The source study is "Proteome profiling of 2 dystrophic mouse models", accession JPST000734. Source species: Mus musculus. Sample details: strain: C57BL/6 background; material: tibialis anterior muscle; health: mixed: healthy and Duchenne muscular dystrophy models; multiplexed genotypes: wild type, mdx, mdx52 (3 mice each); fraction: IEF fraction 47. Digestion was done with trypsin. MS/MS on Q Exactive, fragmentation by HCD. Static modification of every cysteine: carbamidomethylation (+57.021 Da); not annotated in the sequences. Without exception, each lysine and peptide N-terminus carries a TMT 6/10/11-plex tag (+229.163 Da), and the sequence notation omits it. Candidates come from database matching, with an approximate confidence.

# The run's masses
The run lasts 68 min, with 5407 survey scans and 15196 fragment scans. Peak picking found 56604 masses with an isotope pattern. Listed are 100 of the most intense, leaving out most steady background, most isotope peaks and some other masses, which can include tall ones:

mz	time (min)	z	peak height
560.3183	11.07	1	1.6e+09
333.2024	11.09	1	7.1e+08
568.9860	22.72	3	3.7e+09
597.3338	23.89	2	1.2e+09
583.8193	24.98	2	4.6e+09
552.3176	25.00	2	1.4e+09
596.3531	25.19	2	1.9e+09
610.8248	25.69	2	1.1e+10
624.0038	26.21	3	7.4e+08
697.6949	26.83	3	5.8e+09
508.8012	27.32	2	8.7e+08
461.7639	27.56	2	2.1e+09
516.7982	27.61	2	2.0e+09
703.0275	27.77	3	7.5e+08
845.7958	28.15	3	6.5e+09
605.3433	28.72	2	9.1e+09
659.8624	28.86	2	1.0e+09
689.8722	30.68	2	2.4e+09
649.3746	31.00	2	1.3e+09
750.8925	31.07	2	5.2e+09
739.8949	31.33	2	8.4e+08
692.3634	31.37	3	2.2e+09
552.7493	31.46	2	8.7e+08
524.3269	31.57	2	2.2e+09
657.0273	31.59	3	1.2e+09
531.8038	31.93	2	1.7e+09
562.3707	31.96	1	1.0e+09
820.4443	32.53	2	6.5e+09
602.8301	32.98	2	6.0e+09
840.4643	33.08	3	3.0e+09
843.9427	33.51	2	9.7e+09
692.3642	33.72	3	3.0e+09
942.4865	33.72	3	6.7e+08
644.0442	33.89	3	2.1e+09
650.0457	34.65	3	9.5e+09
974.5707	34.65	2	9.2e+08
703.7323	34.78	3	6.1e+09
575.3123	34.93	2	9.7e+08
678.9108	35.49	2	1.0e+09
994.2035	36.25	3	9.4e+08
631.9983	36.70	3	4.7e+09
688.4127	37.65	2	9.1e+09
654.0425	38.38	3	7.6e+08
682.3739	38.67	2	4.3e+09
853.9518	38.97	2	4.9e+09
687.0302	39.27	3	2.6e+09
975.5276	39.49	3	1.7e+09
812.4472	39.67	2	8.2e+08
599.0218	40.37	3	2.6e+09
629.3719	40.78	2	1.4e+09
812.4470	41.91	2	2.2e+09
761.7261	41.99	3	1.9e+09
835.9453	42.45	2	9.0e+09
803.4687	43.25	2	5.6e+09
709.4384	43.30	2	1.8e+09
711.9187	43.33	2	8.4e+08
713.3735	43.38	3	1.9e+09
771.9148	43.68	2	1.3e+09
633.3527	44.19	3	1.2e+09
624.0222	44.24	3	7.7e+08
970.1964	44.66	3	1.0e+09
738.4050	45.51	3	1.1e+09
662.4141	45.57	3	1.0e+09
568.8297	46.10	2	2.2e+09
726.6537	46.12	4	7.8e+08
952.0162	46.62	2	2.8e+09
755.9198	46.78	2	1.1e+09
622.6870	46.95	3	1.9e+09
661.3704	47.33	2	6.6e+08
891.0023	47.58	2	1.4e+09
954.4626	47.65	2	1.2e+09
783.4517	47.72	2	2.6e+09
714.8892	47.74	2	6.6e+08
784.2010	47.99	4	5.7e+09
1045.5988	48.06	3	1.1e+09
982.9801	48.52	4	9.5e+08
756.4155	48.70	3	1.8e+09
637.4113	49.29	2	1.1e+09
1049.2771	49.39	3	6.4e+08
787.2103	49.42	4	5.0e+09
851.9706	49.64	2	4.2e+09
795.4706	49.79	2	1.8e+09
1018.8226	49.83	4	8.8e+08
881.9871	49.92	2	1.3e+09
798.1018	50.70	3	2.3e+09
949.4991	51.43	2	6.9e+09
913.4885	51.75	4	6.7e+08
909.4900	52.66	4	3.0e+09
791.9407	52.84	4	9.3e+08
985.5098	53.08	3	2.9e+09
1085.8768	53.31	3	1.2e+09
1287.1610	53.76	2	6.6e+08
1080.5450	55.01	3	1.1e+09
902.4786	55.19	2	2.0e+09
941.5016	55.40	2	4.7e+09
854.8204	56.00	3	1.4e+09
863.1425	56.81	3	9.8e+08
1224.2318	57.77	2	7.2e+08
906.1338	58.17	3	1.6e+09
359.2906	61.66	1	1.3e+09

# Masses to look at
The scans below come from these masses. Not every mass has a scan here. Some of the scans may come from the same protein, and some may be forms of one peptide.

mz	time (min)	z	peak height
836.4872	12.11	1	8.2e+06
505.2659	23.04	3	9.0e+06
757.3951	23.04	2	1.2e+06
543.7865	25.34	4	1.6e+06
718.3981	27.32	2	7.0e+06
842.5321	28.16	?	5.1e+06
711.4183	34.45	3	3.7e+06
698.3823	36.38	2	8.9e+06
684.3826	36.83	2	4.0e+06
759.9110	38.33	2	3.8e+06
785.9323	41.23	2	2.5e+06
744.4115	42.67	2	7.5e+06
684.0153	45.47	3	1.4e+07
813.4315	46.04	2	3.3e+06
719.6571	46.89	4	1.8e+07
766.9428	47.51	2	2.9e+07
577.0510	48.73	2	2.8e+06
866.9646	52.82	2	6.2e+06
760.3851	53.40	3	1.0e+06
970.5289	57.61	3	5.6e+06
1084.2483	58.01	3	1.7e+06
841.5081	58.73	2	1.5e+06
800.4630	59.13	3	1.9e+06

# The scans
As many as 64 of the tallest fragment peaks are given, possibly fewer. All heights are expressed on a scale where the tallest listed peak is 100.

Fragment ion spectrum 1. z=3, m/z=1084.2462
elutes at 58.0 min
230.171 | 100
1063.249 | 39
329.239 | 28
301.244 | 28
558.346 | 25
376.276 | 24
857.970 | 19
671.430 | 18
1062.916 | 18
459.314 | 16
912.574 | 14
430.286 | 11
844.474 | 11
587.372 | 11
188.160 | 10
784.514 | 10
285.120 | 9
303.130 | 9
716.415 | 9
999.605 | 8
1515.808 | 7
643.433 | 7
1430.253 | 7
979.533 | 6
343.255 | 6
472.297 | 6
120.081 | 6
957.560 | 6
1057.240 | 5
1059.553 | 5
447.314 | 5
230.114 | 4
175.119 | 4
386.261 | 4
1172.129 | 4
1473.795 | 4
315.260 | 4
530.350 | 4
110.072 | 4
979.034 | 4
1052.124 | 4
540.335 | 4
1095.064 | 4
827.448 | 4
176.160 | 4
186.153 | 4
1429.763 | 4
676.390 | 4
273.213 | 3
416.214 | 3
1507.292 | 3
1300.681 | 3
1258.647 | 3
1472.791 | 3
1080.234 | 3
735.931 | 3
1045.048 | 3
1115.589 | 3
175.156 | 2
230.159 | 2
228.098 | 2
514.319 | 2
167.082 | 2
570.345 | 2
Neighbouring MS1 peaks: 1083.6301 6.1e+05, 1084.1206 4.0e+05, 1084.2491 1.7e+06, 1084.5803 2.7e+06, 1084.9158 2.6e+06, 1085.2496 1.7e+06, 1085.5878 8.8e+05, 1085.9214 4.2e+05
Possible sequences:
1) VTQILQSPAFREDLECLIQEQM[Oxidation]K (99%)
Identified fragments:
120.081,imm(F)
230.171,whole tag
301.244,a1
329.239,b1
376.276,y1
430.286,b2
459.314,y2-CH4SO
530.350,a3
540.335,b3-H2O
558.346,b3
587.372,y3-CH4SO
643.433,a4
671.430,b4
716.415,y4-CH4SO
735.931,b11²⁺
784.514,b5
844.474,y5-CH4SO
857.970,b13²⁺
912.574,b6
957.560,y6-CH4SO
979.034,b15²⁺
979.533,b15²⁺+i
999.605,b7
1062.916,precursor-CH4SO³⁺
1063.249,precursor-CH4SO³⁺+i
1115.589,b17²⁺
1172.129,b18²⁺
1300.681,b20²⁺
1472.791,y10-CH4SO
1473.795,y10-CH4SO+i

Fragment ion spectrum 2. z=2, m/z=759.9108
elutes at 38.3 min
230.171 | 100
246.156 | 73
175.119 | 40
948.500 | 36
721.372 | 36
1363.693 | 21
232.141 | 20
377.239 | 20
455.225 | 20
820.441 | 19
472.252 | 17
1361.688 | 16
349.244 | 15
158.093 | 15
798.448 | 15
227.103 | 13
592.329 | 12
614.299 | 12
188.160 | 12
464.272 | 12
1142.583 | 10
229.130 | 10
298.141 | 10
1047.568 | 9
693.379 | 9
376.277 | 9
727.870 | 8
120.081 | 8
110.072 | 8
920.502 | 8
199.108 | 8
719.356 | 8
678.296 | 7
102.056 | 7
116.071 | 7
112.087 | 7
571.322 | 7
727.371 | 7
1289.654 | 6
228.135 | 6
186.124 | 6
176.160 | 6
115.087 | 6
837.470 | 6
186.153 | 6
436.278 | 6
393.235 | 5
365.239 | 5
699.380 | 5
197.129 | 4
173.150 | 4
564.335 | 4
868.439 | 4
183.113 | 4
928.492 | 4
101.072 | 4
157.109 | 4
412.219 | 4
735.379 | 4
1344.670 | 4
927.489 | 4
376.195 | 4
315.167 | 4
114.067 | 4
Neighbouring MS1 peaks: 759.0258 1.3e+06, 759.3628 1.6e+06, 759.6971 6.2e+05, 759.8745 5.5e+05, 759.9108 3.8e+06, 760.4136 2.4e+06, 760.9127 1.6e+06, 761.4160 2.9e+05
Possible sequences:
1) FSQEVQVPEAR (99%)
Identified fragments:
101.072,imm(Q)
102.056,imm(E)
112.087,imm(R-NH3)
120.081,imm(F)
157.109,y1-H2O
158.093,y1-NH3
175.119,y1
197.129,int VP
199.108,int PE-CO
227.103,int PE
228.135,int VQ
229.130,y2-NH3
230.171,whole tag
246.156,y2
298.141,int PEA
349.244,a1
377.239,b1
436.278,a2
455.225,y4-NH3
464.272,b2
472.252,y4
564.335,a3
571.322,y5
592.329,b3
693.379,a4
699.380,y6
721.372,b4
798.448,y7
820.441,b5
920.502,a6
927.489,y8
928.492,y8+i
948.500,b6
1047.568,b7
1142.583,y10

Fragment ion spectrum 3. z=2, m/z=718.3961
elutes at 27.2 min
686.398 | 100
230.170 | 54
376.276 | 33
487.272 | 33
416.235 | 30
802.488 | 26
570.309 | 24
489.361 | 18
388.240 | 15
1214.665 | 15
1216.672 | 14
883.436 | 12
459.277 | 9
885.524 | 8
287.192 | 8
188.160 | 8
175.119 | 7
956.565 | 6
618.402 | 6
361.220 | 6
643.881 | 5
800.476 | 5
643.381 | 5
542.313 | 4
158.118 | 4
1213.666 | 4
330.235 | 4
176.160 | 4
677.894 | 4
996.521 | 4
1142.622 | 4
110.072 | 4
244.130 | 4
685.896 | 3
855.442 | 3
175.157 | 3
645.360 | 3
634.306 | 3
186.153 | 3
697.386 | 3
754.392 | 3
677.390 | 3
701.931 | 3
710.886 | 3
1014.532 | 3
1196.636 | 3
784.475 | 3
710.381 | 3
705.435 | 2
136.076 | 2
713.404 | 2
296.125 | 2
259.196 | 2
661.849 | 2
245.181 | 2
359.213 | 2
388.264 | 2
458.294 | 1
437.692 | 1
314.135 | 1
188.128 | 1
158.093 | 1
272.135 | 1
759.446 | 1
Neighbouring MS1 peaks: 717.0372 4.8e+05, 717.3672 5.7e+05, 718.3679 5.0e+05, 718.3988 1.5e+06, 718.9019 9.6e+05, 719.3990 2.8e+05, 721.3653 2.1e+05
Possible sequences:
1) GEAM[Oxidation]PSELK (99%)
Identified fragments:
230.170,whole tag
259.196,a1
287.192,b1
296.125,int PSE-H2O
314.135,int PSE
376.276,y1
388.240,a2
416.235,b2
459.277,a3
487.272,b3
489.361,y2
570.309,b4-CH4SO
618.402,y3
634.306,b4
686.398,precursor-CH4SO²⁺
705.435,y4
754.392,b6-CH4SO
784.475,y5-H2O
802.488,y5
883.436,b7-CH4SO
885.524,y6-CH4SO
956.565,y7-CH4SO
996.521,b8-CH4SO

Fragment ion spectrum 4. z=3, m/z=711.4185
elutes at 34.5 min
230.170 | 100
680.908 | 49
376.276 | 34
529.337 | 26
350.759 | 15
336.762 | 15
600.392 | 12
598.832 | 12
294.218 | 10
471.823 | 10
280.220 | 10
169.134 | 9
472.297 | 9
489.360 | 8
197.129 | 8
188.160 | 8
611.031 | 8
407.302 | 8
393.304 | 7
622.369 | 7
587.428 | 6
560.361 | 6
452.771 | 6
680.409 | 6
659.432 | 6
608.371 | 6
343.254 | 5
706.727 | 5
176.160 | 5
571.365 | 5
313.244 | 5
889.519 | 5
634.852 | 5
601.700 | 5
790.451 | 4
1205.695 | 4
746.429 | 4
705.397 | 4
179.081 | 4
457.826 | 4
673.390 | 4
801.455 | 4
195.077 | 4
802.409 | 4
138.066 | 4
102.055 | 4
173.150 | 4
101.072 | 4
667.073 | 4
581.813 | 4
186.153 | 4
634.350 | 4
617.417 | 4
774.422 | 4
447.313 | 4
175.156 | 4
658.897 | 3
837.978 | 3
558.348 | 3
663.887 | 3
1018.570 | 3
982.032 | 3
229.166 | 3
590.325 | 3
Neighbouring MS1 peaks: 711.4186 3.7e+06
Possible sequences:
1) KIIEN[Deamidated]GETEKPVS (99%)
Identified fragments:
102.055,imm(E)
230.170,whole tag
294.218,b1²⁺
350.759,b2²⁺
407.302,b3²⁺
471.823,b4²⁺
529.337,b5²⁺
587.428,b1
622.369,b7²⁺
659.432,y4
663.887,b8-H2O²⁺
889.519,y6
1018.570,y7

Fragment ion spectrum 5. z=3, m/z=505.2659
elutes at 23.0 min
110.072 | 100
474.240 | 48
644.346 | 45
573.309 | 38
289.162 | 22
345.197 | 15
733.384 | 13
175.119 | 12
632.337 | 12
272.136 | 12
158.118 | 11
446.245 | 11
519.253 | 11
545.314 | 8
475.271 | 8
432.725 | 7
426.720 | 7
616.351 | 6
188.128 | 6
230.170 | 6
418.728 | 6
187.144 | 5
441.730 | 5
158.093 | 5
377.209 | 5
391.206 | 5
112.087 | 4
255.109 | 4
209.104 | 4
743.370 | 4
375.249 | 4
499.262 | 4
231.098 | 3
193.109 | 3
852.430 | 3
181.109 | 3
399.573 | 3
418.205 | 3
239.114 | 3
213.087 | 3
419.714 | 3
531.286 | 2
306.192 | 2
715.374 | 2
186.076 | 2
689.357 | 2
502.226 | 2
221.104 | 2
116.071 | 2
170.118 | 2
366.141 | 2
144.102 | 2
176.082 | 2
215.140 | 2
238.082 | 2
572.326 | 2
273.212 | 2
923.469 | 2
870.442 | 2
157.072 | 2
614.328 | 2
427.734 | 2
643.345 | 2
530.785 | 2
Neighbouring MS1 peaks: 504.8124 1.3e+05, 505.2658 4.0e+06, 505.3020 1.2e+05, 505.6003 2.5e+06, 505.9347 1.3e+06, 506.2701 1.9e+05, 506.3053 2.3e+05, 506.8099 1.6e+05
Possible sequences:
1) DEVAHTLTENR (99%)
Identified fragments:
110.072,imm(H)
112.087,imm(R-NH3)
158.093,y1-NH3
175.119,y1
181.109,int AH-CO
187.144,int TL-CO
209.104,int AH
213.087,int TE-H2O
215.140,int TL
221.104,int HT-H2O
230.170,whole tag
231.098,int TE
239.114,int HT
272.136,y2-NH3
289.162,y2
345.197,b1
391.206,b5²⁺
418.205,y3
426.720,y7-H2O²⁺
432.725,b6-H2O²⁺
441.730,b6²⁺
446.245,a2
474.240,b2
499.262,precursor-H2O³⁺
502.226,y4-NH3
519.253,y4
545.314,a3
573.309,b3
614.328,y5-H2O
616.351,a4
632.337,y5
644.346,b4
715.374,y6-H2O
733.384,y6
852.430,y7-H2O
870.442,y7
923.469,y8-H2O

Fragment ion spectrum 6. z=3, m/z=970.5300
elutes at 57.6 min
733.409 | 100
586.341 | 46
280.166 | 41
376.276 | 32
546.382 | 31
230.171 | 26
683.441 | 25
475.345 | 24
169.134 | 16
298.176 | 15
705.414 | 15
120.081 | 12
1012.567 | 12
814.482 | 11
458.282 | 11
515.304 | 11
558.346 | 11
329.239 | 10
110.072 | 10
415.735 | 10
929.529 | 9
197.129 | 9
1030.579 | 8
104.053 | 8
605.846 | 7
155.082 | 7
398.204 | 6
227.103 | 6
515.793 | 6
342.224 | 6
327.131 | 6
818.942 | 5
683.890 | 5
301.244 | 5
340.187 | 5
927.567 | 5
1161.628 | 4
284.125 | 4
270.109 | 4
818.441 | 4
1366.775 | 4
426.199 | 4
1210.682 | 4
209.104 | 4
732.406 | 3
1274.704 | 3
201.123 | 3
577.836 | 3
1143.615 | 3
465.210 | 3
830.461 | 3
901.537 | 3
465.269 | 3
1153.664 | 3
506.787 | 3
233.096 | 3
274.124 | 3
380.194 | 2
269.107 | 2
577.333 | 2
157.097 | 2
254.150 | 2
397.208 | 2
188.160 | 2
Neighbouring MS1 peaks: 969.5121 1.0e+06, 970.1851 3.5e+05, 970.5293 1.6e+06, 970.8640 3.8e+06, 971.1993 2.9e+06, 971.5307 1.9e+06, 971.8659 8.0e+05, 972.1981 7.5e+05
Possible sequences:
1) VEGAFPVTMLPGDGVGPELMHAVK (99%)
Identified fragments:
104.053,imm(M)
110.072,imm(H)
120.081,imm(F)
155.082,int PG
157.097,int GV
169.134,int PV-CO
197.129,int PV
201.123,int VT
209.104,int HA
227.103,int PE
230.171,whole tag
233.096,int TM
254.150,int VGP
269.107,int MH
270.109,int PGD
280.166,int PVT-H2O
284.125,int GPE
298.176,int PVT
301.244,a1
327.131,int PGDG
329.239,b1
340.187,int PEL
342.224,y4²⁺
376.276,y1
397.208,int GPEL
426.199,int PGDGV
458.282,b2
475.345,y2
515.304,b3
546.382,y3
558.346,a4
577.333,y8²⁺
577.836,y8²⁺+i
586.341,b4
605.846,y9²⁺
683.441,y4
683.890,y11²⁺
705.414,a5
733.409,b5
814.482,y5
818.441,y14²⁺
818.942,y14²⁺+i
830.461,b6
901.537,a7
927.567,y6
929.529,b7
1012.567,b8-H2O
1030.579,b8
1143.615,b9-H2O
1153.664,y8
1161.628,b9
1210.682,y9
1274.704,b10
1366.775,y11

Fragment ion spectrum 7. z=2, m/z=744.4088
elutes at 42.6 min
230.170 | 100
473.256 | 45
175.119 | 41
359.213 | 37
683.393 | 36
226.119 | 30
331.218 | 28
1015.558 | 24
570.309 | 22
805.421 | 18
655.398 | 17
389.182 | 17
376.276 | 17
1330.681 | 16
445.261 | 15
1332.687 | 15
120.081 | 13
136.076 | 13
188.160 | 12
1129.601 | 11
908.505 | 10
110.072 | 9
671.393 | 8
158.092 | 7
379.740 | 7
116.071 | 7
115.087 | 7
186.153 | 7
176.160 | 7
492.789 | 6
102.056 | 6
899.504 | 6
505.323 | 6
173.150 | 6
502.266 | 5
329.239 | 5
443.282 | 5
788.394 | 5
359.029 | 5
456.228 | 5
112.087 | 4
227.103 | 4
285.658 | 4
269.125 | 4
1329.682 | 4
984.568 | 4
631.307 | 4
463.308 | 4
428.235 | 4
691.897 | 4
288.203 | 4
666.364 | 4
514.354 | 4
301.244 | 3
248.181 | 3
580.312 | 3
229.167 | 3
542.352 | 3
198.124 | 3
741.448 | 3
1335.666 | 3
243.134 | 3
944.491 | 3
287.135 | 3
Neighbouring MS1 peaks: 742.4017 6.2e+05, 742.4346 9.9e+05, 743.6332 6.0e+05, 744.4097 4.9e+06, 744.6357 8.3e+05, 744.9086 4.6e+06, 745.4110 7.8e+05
Possible sequences:
1) ENPLPQYLER (99%)
Identified fragments:
102.056,imm(E)
112.087,imm(R-NH3)
136.076,imm(Y)
158.092,y1-NH3
175.119,y1
198.124,int PQ-CO
226.119,int PQ
230.170,whole tag
243.134,int LE
287.135,y2-NH3
331.218,a1
359.213,b1
389.182,int PQY
445.261,a2
456.228,b2-NH3
473.256,b2
502.266,int LPQY
570.309,b3
580.312,y4
631.307,int PQYLE
655.398,a4
666.364,b4-NH3
683.393,b4
788.394,y6-NH3
805.421,y6
908.505,b6
1015.558,y8
1129.601,y9
Apparently also in the isolation window: VNVEVEFAEPEPERK, 3+, precursor 744.08. Ions: y1 376.276, b2 443.282, b3 542.352, b4 671.393, b6 899.504, y6 984.568

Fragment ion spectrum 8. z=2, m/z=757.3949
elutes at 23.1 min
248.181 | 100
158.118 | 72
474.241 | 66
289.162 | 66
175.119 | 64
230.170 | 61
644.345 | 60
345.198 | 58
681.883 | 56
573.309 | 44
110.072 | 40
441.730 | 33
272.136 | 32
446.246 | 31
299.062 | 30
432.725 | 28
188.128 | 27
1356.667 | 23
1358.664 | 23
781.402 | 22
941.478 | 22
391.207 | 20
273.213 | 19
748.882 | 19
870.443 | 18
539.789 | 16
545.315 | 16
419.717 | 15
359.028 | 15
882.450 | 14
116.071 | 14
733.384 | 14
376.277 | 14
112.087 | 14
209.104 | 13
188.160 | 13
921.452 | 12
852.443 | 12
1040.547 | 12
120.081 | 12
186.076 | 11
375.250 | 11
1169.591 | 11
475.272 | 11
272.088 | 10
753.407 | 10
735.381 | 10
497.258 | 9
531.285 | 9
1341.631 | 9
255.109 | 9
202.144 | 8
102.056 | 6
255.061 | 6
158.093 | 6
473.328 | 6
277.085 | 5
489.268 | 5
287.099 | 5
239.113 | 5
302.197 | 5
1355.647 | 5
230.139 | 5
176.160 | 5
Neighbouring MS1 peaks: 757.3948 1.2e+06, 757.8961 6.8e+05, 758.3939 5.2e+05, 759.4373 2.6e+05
Same neutral mass as scan 5, at another charge and at about the same time. Recurring here: that scan's b3, b4, b5²⁺, b6²⁺, y1, y2, y6 and y7.
Possible sequences:
1) DEVAHTLTENR (99%)
Identified fragments:
102.056,imm(E)
110.072,imm(H)
112.087,imm(R-NH3)
158.093,y1-NH3
175.119,y1
209.104,int AH
230.170,whole tag
239.113,int HT
272.136,y2-NH3
289.162,y2
345.198,b1
391.207,b5²⁺
432.725,b6-H2O²⁺
441.730,b6²⁺
446.246,a2
474.241,b2
489.268,b7-H2O²⁺
539.789,b8-H2O²⁺
545.315,a3
573.309,b3
644.345,b4
733.384,y6
748.882,precursor-NH3²⁺
753.407,a5
781.402,b5
870.443,y7
882.450,b6
941.478,y8
1040.547,y9
1169.591,y10

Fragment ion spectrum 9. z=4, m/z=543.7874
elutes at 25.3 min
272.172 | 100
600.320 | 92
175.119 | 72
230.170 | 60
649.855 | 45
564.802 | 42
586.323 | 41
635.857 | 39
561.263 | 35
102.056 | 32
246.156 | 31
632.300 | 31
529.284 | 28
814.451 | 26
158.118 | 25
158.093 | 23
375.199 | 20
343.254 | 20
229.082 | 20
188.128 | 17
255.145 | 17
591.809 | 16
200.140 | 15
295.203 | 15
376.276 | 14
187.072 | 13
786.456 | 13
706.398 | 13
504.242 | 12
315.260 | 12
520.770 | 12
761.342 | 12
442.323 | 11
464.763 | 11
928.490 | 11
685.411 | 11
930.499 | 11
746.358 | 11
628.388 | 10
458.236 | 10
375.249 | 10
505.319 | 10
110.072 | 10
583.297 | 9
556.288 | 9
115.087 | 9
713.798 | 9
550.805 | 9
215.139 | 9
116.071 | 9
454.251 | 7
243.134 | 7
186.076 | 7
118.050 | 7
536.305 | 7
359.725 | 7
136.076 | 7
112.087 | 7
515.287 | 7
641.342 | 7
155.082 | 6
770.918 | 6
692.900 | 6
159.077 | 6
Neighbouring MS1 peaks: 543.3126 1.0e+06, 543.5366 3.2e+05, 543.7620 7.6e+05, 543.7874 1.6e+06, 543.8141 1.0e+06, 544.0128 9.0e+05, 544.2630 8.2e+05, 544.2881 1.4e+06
Possible sequences:
1) RRQEEEAAVLEAGEEAR (99%)
Identified fragments:
102.056,imm(E)
112.087,imm(R-NH3)
158.093,y1-NH3
159.077,int GE-CO
175.119,y1
187.072,int GE
215.139,int LE-CO
230.170,whole tag
243.134,int LE
246.156,y2
375.199,y3
464.763,b5²⁺
504.242,y4
520.770,b6-NH3²⁺
529.284,b6²⁺
556.288,b7-NH3²⁺
561.263,y5
564.802,b7²⁺
591.809,b8-NH3²⁺
600.320,b8²⁺
632.300,y6
641.342,b9-NH3²⁺
649.855,b9²⁺
706.398,b10²⁺
761.342,y7
770.918,b11²⁺

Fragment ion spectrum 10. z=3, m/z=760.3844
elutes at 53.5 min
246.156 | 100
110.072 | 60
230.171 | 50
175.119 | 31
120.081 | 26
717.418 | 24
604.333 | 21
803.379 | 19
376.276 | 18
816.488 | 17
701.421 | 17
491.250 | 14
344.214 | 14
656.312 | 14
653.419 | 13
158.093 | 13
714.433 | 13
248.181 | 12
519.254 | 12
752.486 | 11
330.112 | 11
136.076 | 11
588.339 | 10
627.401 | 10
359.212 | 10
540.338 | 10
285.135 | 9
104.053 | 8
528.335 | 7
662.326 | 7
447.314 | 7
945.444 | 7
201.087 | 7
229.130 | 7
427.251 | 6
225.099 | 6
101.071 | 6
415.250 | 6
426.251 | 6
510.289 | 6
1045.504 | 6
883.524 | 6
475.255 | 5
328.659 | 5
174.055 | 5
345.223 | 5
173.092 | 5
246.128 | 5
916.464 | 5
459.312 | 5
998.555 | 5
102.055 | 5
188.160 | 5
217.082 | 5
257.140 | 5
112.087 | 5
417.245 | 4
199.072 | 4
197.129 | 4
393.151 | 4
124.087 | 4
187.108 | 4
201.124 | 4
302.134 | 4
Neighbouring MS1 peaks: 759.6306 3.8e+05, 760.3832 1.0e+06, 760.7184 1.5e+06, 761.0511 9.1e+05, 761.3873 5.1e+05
Possible sequences:
1) NM[Oxidation]LLVMDTAEIFHSADAR (99%)
Identified fragments:
102.055,imm(E)
104.053,imm(M)
110.072,imm(H)
112.087,imm(R-NH3)
120.081,imm(F)
158.093,y1-NH3
173.092,int TA
175.119,y1
199.072,int DT-H2O
201.087,int AE
217.082,int DT
225.099,int HS
229.130,y2-NH3
230.171,whole tag
246.156,y2
257.140,int FH-CO
285.135,int FH
302.134,int TAE
328.659,y6²⁺
344.214,b1
427.251,b2-CH4SO
491.250,b2
519.254,y5
540.338,b3-CH4SO
604.333,b3
653.419,b4-CH4SO
656.312,y6
717.418,b4
752.486,b5-CH4SO
803.379,y7
816.488,b5
883.524,b6-CH4SO
916.464,y8
998.555,b7-CH4SO
1045.504,y9

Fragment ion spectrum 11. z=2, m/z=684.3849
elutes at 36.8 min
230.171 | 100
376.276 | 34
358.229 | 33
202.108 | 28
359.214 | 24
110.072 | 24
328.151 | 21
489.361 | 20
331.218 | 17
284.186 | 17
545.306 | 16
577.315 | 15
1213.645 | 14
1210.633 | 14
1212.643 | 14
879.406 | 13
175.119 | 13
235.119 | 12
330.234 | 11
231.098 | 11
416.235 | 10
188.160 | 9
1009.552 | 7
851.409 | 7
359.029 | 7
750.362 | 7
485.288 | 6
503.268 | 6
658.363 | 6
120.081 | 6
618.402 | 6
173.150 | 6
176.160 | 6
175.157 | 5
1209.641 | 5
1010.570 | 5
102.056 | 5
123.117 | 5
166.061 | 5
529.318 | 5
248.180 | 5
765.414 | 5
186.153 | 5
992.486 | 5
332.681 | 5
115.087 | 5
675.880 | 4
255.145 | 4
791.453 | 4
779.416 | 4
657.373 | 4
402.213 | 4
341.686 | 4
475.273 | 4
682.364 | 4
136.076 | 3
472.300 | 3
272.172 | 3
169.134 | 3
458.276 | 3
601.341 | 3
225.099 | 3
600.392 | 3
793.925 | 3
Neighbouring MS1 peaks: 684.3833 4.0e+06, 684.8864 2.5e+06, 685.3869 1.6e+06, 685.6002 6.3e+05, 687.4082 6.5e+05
Possible sequences:
1) EGSGW[Trp->Kynurenin]ELK (90%)
Identified fragments:
102.056,imm(E)
230.171,whole tag
331.218,a1
359.214,b1
376.276,y1
416.235,b2
475.273,a3
489.361,y2
503.268,b3
600.392,y3-H2O
618.402,y3
750.362,b5
791.453,y4-NH3
851.409,a6
879.406,b6
992.486,b7
1009.552,y7

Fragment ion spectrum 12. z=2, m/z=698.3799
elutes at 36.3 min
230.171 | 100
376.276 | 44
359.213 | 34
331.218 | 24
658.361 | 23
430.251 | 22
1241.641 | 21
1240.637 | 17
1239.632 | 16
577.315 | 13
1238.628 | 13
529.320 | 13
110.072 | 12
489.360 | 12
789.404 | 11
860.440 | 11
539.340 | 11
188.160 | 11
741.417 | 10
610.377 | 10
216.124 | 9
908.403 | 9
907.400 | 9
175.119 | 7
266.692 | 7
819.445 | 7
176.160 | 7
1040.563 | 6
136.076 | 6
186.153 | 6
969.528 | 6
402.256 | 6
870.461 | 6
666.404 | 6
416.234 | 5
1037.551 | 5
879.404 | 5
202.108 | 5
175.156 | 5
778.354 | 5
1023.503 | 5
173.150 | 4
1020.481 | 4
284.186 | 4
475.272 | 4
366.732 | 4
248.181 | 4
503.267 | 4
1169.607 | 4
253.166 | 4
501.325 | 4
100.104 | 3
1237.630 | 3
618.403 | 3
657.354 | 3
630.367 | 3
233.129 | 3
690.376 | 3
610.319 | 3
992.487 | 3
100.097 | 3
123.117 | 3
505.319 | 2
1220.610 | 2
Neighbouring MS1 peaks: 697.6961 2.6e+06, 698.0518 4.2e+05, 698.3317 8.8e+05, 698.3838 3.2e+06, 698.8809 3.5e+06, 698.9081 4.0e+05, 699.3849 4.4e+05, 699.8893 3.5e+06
Relative to scan 11, this peptide measures about 27.99 Da heavier. Shared peaks include that scan's b1, b2, b3, y1, y2 and y3. Shifted by that mass: that scan's b5 to 778.354, b6 to 907.400, b7 to 1020.481, y7 to 1037.551.
Possible sequences:
1) EGSGW[Dioxidation]ELK (90%)
Identified fragments:
230.171,whole tag
331.218,a1
359.213,b1
376.276,y1
416.234,b2
475.272,a3
489.360,y2
503.267,b3
618.403,y3
778.354,b5
819.445,y4-NH3
879.404,a6
907.400,b6
908.403,b6+i
992.487,a7
1020.481,b7
1037.551,y7

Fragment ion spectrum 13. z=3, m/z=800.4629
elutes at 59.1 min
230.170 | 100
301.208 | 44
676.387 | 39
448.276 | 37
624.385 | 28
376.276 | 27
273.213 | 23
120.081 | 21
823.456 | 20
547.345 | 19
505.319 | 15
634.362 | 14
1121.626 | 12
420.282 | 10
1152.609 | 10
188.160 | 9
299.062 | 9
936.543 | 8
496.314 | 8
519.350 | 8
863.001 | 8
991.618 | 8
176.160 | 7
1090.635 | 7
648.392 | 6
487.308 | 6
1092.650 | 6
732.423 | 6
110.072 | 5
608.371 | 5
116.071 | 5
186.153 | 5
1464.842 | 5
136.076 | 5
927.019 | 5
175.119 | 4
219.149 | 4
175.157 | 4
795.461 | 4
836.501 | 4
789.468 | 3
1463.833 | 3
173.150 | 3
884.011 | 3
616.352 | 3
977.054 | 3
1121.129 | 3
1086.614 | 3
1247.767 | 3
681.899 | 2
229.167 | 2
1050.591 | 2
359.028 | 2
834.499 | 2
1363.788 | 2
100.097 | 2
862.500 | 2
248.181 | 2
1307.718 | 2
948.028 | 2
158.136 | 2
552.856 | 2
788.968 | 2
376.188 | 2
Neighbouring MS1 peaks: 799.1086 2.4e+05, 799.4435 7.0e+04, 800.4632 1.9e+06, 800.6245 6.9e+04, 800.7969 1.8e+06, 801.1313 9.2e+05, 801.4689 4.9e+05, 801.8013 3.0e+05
Possible sequences:
1) AFVEFLTDE[Methyl]IKEEK (90%)
Identified fragments:
120.081,imm(F)
230.170,whole tag
273.213,a1
301.208,b1
376.188,int FVE
376.276,y1
420.282,a2
448.276,b2
487.308,y2-H2O
496.314,y4²⁺
505.319,y2
519.350,a3
547.345,b3
552.856,y5²⁺
616.352,y3-H2O
624.385,y6²⁺
634.362,y3
648.392,a4
676.387,b4
681.899,y7²⁺
732.423,y8²⁺
788.968,y9²⁺
795.461,a5
823.456,b5
862.500,y10²⁺
927.019,y11²⁺
936.543,b6
948.028,b12²⁺
991.618,y4
1152.609,b8
1247.767,y6
1463.833,y8
1464.842,y8+i

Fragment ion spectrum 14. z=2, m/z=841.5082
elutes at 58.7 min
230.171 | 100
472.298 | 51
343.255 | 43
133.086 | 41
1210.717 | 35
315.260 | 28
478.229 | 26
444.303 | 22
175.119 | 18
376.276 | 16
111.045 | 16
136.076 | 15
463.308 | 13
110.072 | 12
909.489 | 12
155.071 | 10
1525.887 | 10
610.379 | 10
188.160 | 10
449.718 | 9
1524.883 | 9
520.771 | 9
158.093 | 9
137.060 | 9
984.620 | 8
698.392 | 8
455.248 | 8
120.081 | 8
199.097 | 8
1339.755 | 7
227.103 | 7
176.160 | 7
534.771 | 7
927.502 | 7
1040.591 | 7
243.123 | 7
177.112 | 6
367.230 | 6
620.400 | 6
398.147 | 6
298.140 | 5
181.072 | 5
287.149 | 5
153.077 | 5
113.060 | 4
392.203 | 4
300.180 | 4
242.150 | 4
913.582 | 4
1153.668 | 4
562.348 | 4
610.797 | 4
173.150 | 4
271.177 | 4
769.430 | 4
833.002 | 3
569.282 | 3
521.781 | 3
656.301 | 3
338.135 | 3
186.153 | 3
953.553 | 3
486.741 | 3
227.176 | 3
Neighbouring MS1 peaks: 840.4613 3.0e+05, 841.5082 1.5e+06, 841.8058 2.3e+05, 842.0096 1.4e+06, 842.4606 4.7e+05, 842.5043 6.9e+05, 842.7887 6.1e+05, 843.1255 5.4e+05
Possible sequences:
1) LEPEAASLLLQLR (99%)
Identified fragments:
158.093,y1-NH3
175.119,y1
230.171,whole tag
271.177,y2-NH3
298.140,int PEA
315.260,a1
343.255,b1
444.303,a2
472.298,b2
698.392,b4
769.430,b5
909.489,b7-H2O
913.582,y8
927.502,b7
984.620,y9
1040.591,b8
1153.668,b9
1210.717,y11
1339.755,y12

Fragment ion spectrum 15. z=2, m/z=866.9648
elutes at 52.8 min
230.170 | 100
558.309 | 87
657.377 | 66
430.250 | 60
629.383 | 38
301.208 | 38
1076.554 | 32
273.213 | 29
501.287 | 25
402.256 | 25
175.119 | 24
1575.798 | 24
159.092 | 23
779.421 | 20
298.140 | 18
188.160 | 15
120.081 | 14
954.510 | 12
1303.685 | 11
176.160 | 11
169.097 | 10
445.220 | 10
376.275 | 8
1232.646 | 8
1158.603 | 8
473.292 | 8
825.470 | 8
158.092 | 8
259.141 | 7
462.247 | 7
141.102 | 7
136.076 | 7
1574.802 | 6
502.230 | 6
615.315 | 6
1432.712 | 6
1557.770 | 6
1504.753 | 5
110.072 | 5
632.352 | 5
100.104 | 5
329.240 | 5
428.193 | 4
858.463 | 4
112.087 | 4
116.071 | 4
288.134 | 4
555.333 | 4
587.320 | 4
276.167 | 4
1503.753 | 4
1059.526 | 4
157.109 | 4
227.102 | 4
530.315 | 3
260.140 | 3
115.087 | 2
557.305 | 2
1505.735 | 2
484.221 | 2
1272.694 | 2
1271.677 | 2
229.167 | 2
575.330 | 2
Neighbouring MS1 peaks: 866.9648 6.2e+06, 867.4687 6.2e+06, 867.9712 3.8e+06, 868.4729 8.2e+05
Possible sequences:
1) AEAGVPAEFGIWTR (99%)
Identified fragments:
112.087,imm(R-NH3)
120.081,imm(F)
141.102,int PA-CO
157.109,y1-H2O
158.092,y1-NH3
159.092,imm(W)
169.097,int PA
175.119,y1
230.170,whole tag
259.141,y2-NH3
260.140,int WT-CO
273.213,a1
276.167,y2
288.134,int WT
298.140,int PAE
301.208,b1
402.256,a2
430.250,b2
445.220,y3-NH3
462.247,y3
473.292,a3
501.287,b3
502.230,int PAEFG
530.315,a4
558.309,b4
575.330,y4
615.315,int PAEFGI
629.383,a5
632.352,y5
657.377,b5
779.421,y6
825.470,b7
954.510,b8
1059.526,y9-NH3
1076.554,y9
1158.603,b10
1232.646,y11
1271.677,b11
1303.685,y12
1432.712,y13

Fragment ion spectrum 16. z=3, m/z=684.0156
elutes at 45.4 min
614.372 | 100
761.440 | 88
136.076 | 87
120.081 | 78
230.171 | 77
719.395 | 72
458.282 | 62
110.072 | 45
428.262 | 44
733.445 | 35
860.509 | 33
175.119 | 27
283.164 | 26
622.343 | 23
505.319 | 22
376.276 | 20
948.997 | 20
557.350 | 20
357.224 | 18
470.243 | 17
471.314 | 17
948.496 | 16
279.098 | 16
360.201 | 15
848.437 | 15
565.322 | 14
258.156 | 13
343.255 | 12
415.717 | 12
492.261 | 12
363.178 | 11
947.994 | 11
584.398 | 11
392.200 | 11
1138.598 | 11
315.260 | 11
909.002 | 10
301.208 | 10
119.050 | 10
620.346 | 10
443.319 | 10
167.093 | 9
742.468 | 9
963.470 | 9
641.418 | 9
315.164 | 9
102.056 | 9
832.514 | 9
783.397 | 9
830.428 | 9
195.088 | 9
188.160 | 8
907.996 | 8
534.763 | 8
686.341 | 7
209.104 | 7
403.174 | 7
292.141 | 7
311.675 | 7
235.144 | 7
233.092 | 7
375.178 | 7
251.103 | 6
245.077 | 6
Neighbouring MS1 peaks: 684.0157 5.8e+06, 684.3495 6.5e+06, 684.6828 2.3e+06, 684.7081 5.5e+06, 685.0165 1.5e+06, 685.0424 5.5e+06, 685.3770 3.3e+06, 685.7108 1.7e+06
Possible sequences:
1) IDVGFVYDEPGHAVM[Oxidation]R (99%)
Identified fragments:
102.056,imm(E)
110.072,imm(H)
120.081,imm(F)
136.076,imm(Y)
167.093,int GH-CO
175.119,y1
195.088,int GH
209.104,int HA
230.171,whole tag
245.077,int DE
251.103,int YD-CO
258.156,y2-CH4SO
279.098,int YD
283.164,y5-CH4SO²⁺
292.141,int PGH
315.164,y5²⁺
315.260,a1
343.255,b1
357.224,y3-CH4SO
360.201,y7-CH4SO²⁺
363.178,int PGHA
392.200,y7²⁺
428.262,y4-CH4SO
458.282,b2
492.261,y4
557.350,b3
565.322,y5-CH4SO
614.372,b4
622.343,y6-CH4SO
686.341,y6
719.395,y7-CH4SO
733.445,a5
761.440,b5
783.397,y7
832.514,a6
848.437,y8-CH4SO
860.509,b6
963.470,y9-CH4SO
1138.598,b8

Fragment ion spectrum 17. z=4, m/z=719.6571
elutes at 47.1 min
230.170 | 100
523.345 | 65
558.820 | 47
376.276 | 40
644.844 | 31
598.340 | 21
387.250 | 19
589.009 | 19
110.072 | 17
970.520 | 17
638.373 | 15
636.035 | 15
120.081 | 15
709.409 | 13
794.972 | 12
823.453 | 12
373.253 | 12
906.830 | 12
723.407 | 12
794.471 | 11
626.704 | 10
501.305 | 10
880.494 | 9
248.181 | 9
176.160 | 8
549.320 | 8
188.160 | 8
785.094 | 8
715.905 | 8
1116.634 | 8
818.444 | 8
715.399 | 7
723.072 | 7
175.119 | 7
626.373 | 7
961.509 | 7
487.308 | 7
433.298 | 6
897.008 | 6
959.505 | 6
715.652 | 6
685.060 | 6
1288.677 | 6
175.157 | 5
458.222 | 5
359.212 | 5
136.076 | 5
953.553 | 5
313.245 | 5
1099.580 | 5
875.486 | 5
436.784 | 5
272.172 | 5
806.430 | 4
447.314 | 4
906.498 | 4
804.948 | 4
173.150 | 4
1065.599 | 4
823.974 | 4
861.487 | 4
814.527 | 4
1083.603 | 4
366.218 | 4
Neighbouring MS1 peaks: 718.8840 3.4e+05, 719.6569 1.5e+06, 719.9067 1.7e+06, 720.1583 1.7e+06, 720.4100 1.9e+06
Possible sequences:
1) GKEVEDGDKFIFNADFK (99%)
Identified fragments:
120.081,imm(F)
230.170,whole tag
376.276,y1
387.250,b3²⁺
436.784,b4²⁺
487.308,int KE
501.305,b5²⁺
523.345,y2
549.320,b9³⁺
558.820,b6²⁺
598.340,b10³⁺
636.035,b11³⁺
638.373,y3
644.844,b8²⁺
685.060,b12³⁺
709.409,y4
715.399,precursor-NH3⁴⁺
715.652,precursor-NH3⁴⁺+i
715.905,precursor-NH3⁴⁺+2i
723.072,b13³⁺
723.407,b13³⁺+i
785.094,b15³⁺
794.471,y9²⁺
794.972,y9²⁺+i
806.430,y5-NH3
823.453,y5
880.494,y11²⁺
897.008,b10²⁺
953.553,b11²⁺
970.520,y6
1065.599,y7-H2O
1083.603,y7
1116.634,b6
1288.677,b8

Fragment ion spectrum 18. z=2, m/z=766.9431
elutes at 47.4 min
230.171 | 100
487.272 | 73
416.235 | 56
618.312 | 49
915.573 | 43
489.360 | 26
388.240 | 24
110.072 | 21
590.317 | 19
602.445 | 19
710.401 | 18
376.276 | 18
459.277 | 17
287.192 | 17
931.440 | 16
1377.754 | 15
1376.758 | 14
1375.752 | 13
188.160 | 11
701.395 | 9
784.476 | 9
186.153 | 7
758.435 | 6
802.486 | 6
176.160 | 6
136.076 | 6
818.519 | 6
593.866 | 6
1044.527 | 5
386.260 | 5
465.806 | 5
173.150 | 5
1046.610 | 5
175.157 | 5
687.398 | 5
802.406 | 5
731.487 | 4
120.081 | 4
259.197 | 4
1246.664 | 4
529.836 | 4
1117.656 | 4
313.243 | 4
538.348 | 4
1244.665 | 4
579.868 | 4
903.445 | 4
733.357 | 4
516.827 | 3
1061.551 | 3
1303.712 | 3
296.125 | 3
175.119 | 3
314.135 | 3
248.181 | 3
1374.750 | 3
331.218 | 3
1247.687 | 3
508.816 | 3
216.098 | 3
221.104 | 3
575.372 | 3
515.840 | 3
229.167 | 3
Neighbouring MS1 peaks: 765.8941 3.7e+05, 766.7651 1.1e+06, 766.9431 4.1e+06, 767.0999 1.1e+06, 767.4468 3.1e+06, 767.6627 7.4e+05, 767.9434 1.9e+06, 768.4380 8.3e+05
Compared with scan 3, the neutral mass is about 97.09 Da heavier. The peaks in common include that scan's b1, b2 and b3.
Possible sequences:
1) GEAMPSELKL (99%)
Identified fragments:
230.171,whole tag
259.197,a1
287.192,b1
296.125,int PSE-H2O
314.135,int PSE
388.240,a2
416.235,b2
459.277,a3
487.272,b3
489.360,y2
590.317,a4
602.445,y3
618.312,b4
701.395,b9²⁺
731.487,y4
758.435,precursor-NH3²⁺
784.476,int PSELK
818.519,y5
903.445,a7
915.573,y6
931.440,b7
1044.527,b8
1046.610,y7
1117.656,y8

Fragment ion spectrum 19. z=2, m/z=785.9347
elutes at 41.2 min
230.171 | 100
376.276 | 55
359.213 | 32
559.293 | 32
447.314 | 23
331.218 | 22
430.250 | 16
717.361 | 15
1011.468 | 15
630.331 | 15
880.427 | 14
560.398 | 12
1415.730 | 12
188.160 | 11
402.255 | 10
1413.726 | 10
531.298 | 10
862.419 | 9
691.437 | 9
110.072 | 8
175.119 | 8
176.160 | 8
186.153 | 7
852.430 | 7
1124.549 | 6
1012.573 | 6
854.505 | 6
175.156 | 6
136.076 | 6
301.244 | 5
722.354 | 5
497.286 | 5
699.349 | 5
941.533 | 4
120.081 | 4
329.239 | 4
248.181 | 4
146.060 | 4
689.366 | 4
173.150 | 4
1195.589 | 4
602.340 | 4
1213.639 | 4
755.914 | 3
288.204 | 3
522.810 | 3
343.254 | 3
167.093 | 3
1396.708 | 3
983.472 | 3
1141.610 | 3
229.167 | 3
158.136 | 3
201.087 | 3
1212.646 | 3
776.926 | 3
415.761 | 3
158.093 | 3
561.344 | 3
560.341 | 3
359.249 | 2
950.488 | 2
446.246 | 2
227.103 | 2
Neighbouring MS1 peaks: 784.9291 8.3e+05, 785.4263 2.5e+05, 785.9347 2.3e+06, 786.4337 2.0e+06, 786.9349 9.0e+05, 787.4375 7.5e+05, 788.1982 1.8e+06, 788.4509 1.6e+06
Possible sequences:
1) EAEASYMLAK (99%)
Identified fragments:
136.076,imm(Y)
201.087,int AE
230.171,whole tag
331.218,a1
359.213,b1
359.249,y1-NH3
376.276,y1
402.255,a2
430.250,b2
447.314,y2
531.298,a3
559.293,b3
560.398,y3
630.331,b4
689.366,a5
691.437,y4
699.349,b5-H2O
717.361,b5
776.926,precursor-H2O²⁺
852.430,a6
854.505,y5
862.419,b6-H2O
880.427,b6
941.533,y6
983.472,a7
1011.468,b7
1012.573,y7
1124.549,b8
1141.610,y8
1195.589,b9
1212.646,y9
1213.639,y9+i

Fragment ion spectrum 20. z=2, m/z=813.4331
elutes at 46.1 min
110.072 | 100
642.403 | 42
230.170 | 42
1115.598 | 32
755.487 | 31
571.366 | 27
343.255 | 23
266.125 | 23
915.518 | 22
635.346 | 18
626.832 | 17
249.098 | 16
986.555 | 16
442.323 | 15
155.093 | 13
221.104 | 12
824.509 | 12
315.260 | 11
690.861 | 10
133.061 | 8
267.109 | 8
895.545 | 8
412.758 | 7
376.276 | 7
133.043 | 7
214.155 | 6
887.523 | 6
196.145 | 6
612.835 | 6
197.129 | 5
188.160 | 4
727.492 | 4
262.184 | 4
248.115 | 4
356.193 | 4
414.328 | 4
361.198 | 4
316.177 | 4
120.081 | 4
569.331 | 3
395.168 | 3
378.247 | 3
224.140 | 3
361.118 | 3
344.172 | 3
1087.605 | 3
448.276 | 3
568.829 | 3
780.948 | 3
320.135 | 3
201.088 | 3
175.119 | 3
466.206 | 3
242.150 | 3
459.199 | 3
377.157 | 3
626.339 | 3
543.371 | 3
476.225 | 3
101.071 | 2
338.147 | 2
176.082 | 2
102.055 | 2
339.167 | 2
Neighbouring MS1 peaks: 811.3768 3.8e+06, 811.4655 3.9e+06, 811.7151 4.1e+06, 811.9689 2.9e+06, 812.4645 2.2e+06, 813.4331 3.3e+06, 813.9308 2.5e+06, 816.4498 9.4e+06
Possible sequences:
1) LVEALCAEHQIN (99%)
Identified fragments:
101.071,imm(Q)
102.055,imm(E)
110.072,imm(H)
133.043,imm(C(cam))
133.061,y1
201.088,int EA
214.155,int QI-CO
230.170,whole tag
242.150,int QI
249.098,int EH-H2O
266.125,int HQ
267.109,int EH
315.260,a1
320.135,int AEH-H2O
338.147,int AEH
343.255,b1
356.193,y3-H2O
361.118,int CAE
377.157,int EHQ-H2O
395.168,int EHQ
414.328,a2
442.323,b2
466.206,int AEHQ
543.371,a3
571.366,b3
626.832,b9²⁺
642.403,b4
690.861,b10²⁺
727.492,a5
755.487,b5
887.523,a6
915.518,b6
986.555,b7
1087.605,a8
1115.598,b8

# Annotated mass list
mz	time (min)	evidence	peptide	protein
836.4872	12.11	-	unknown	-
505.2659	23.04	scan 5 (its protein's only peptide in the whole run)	DEVAHTLTENR	Akt1 (rests on one peptide)
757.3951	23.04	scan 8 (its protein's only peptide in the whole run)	DEVAHTLTENR	Akt1 (rests on one peptide)
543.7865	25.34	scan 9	RRQEEEAAVLEAGEEAR	Myh14
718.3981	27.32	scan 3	GEAM[Oxidation]PSELK	Grhpr
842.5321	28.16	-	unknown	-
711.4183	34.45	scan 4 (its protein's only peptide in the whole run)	KIIEN[Deamidated]GETEKPVS	Rexo2 (rests on one peptide)
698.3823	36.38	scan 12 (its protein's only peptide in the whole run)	EGSGW[Dioxidation]ELK	Thtpa (rests on one peptide)
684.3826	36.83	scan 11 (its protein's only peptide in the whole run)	EGSGW[Trp->Kynurenin]ELK	Thtpa (rests on one peptide)
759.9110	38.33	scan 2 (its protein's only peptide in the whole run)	FSQEVQVPEAR	Rrm2b (rests on one peptide)
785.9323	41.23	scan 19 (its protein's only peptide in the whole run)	EAEASYMLAK	Tmtc3 (rests on one peptide)
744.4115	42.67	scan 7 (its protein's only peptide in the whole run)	ENPLPQYLER	Natd1 (rests on one peptide)
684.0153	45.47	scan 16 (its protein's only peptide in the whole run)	IDVGFVYDEPGHAVM[Oxidation]R	Myof (rests on one peptide)
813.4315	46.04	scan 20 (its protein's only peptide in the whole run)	LVEALCAEHQIN	Rps12 (rests on one peptide)
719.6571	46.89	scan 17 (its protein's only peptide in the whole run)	GKEVEDGDKFIFNADFK	Cul4a (rests on one peptide)
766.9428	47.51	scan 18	GEAMPSELKL	Grhpr
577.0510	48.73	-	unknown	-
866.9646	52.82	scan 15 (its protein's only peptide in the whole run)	AEAGVPAEFGIWTR	Flna (rests on one peptide)
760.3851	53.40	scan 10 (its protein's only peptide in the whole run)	NM[Oxidation]LLVMDTAEIFHSADAR	Gbf1 (rests on one peptide)
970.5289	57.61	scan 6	VEGAFPVTMLPGDGVGPELMHAVK	Idh3b
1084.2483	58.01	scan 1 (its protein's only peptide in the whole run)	VTQILQSPAFREDLECLIQEQM[Oxidation]K	Add3 (rests on one peptide)
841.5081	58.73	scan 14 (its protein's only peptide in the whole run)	LEPEAASLLLQLR	Ythdc2 (rests on one peptide)
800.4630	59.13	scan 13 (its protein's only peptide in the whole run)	AFVEFLTDE[Methyl]IKEEK	C1qbp (rests on one peptide)

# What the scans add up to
- Scans 3 and 18: 2 peptides of Glyoxylate reductase/hydroxypyruvate reductase (Grhpr, Q91Z53). These scans cover residues 319-328 of its 328 residues.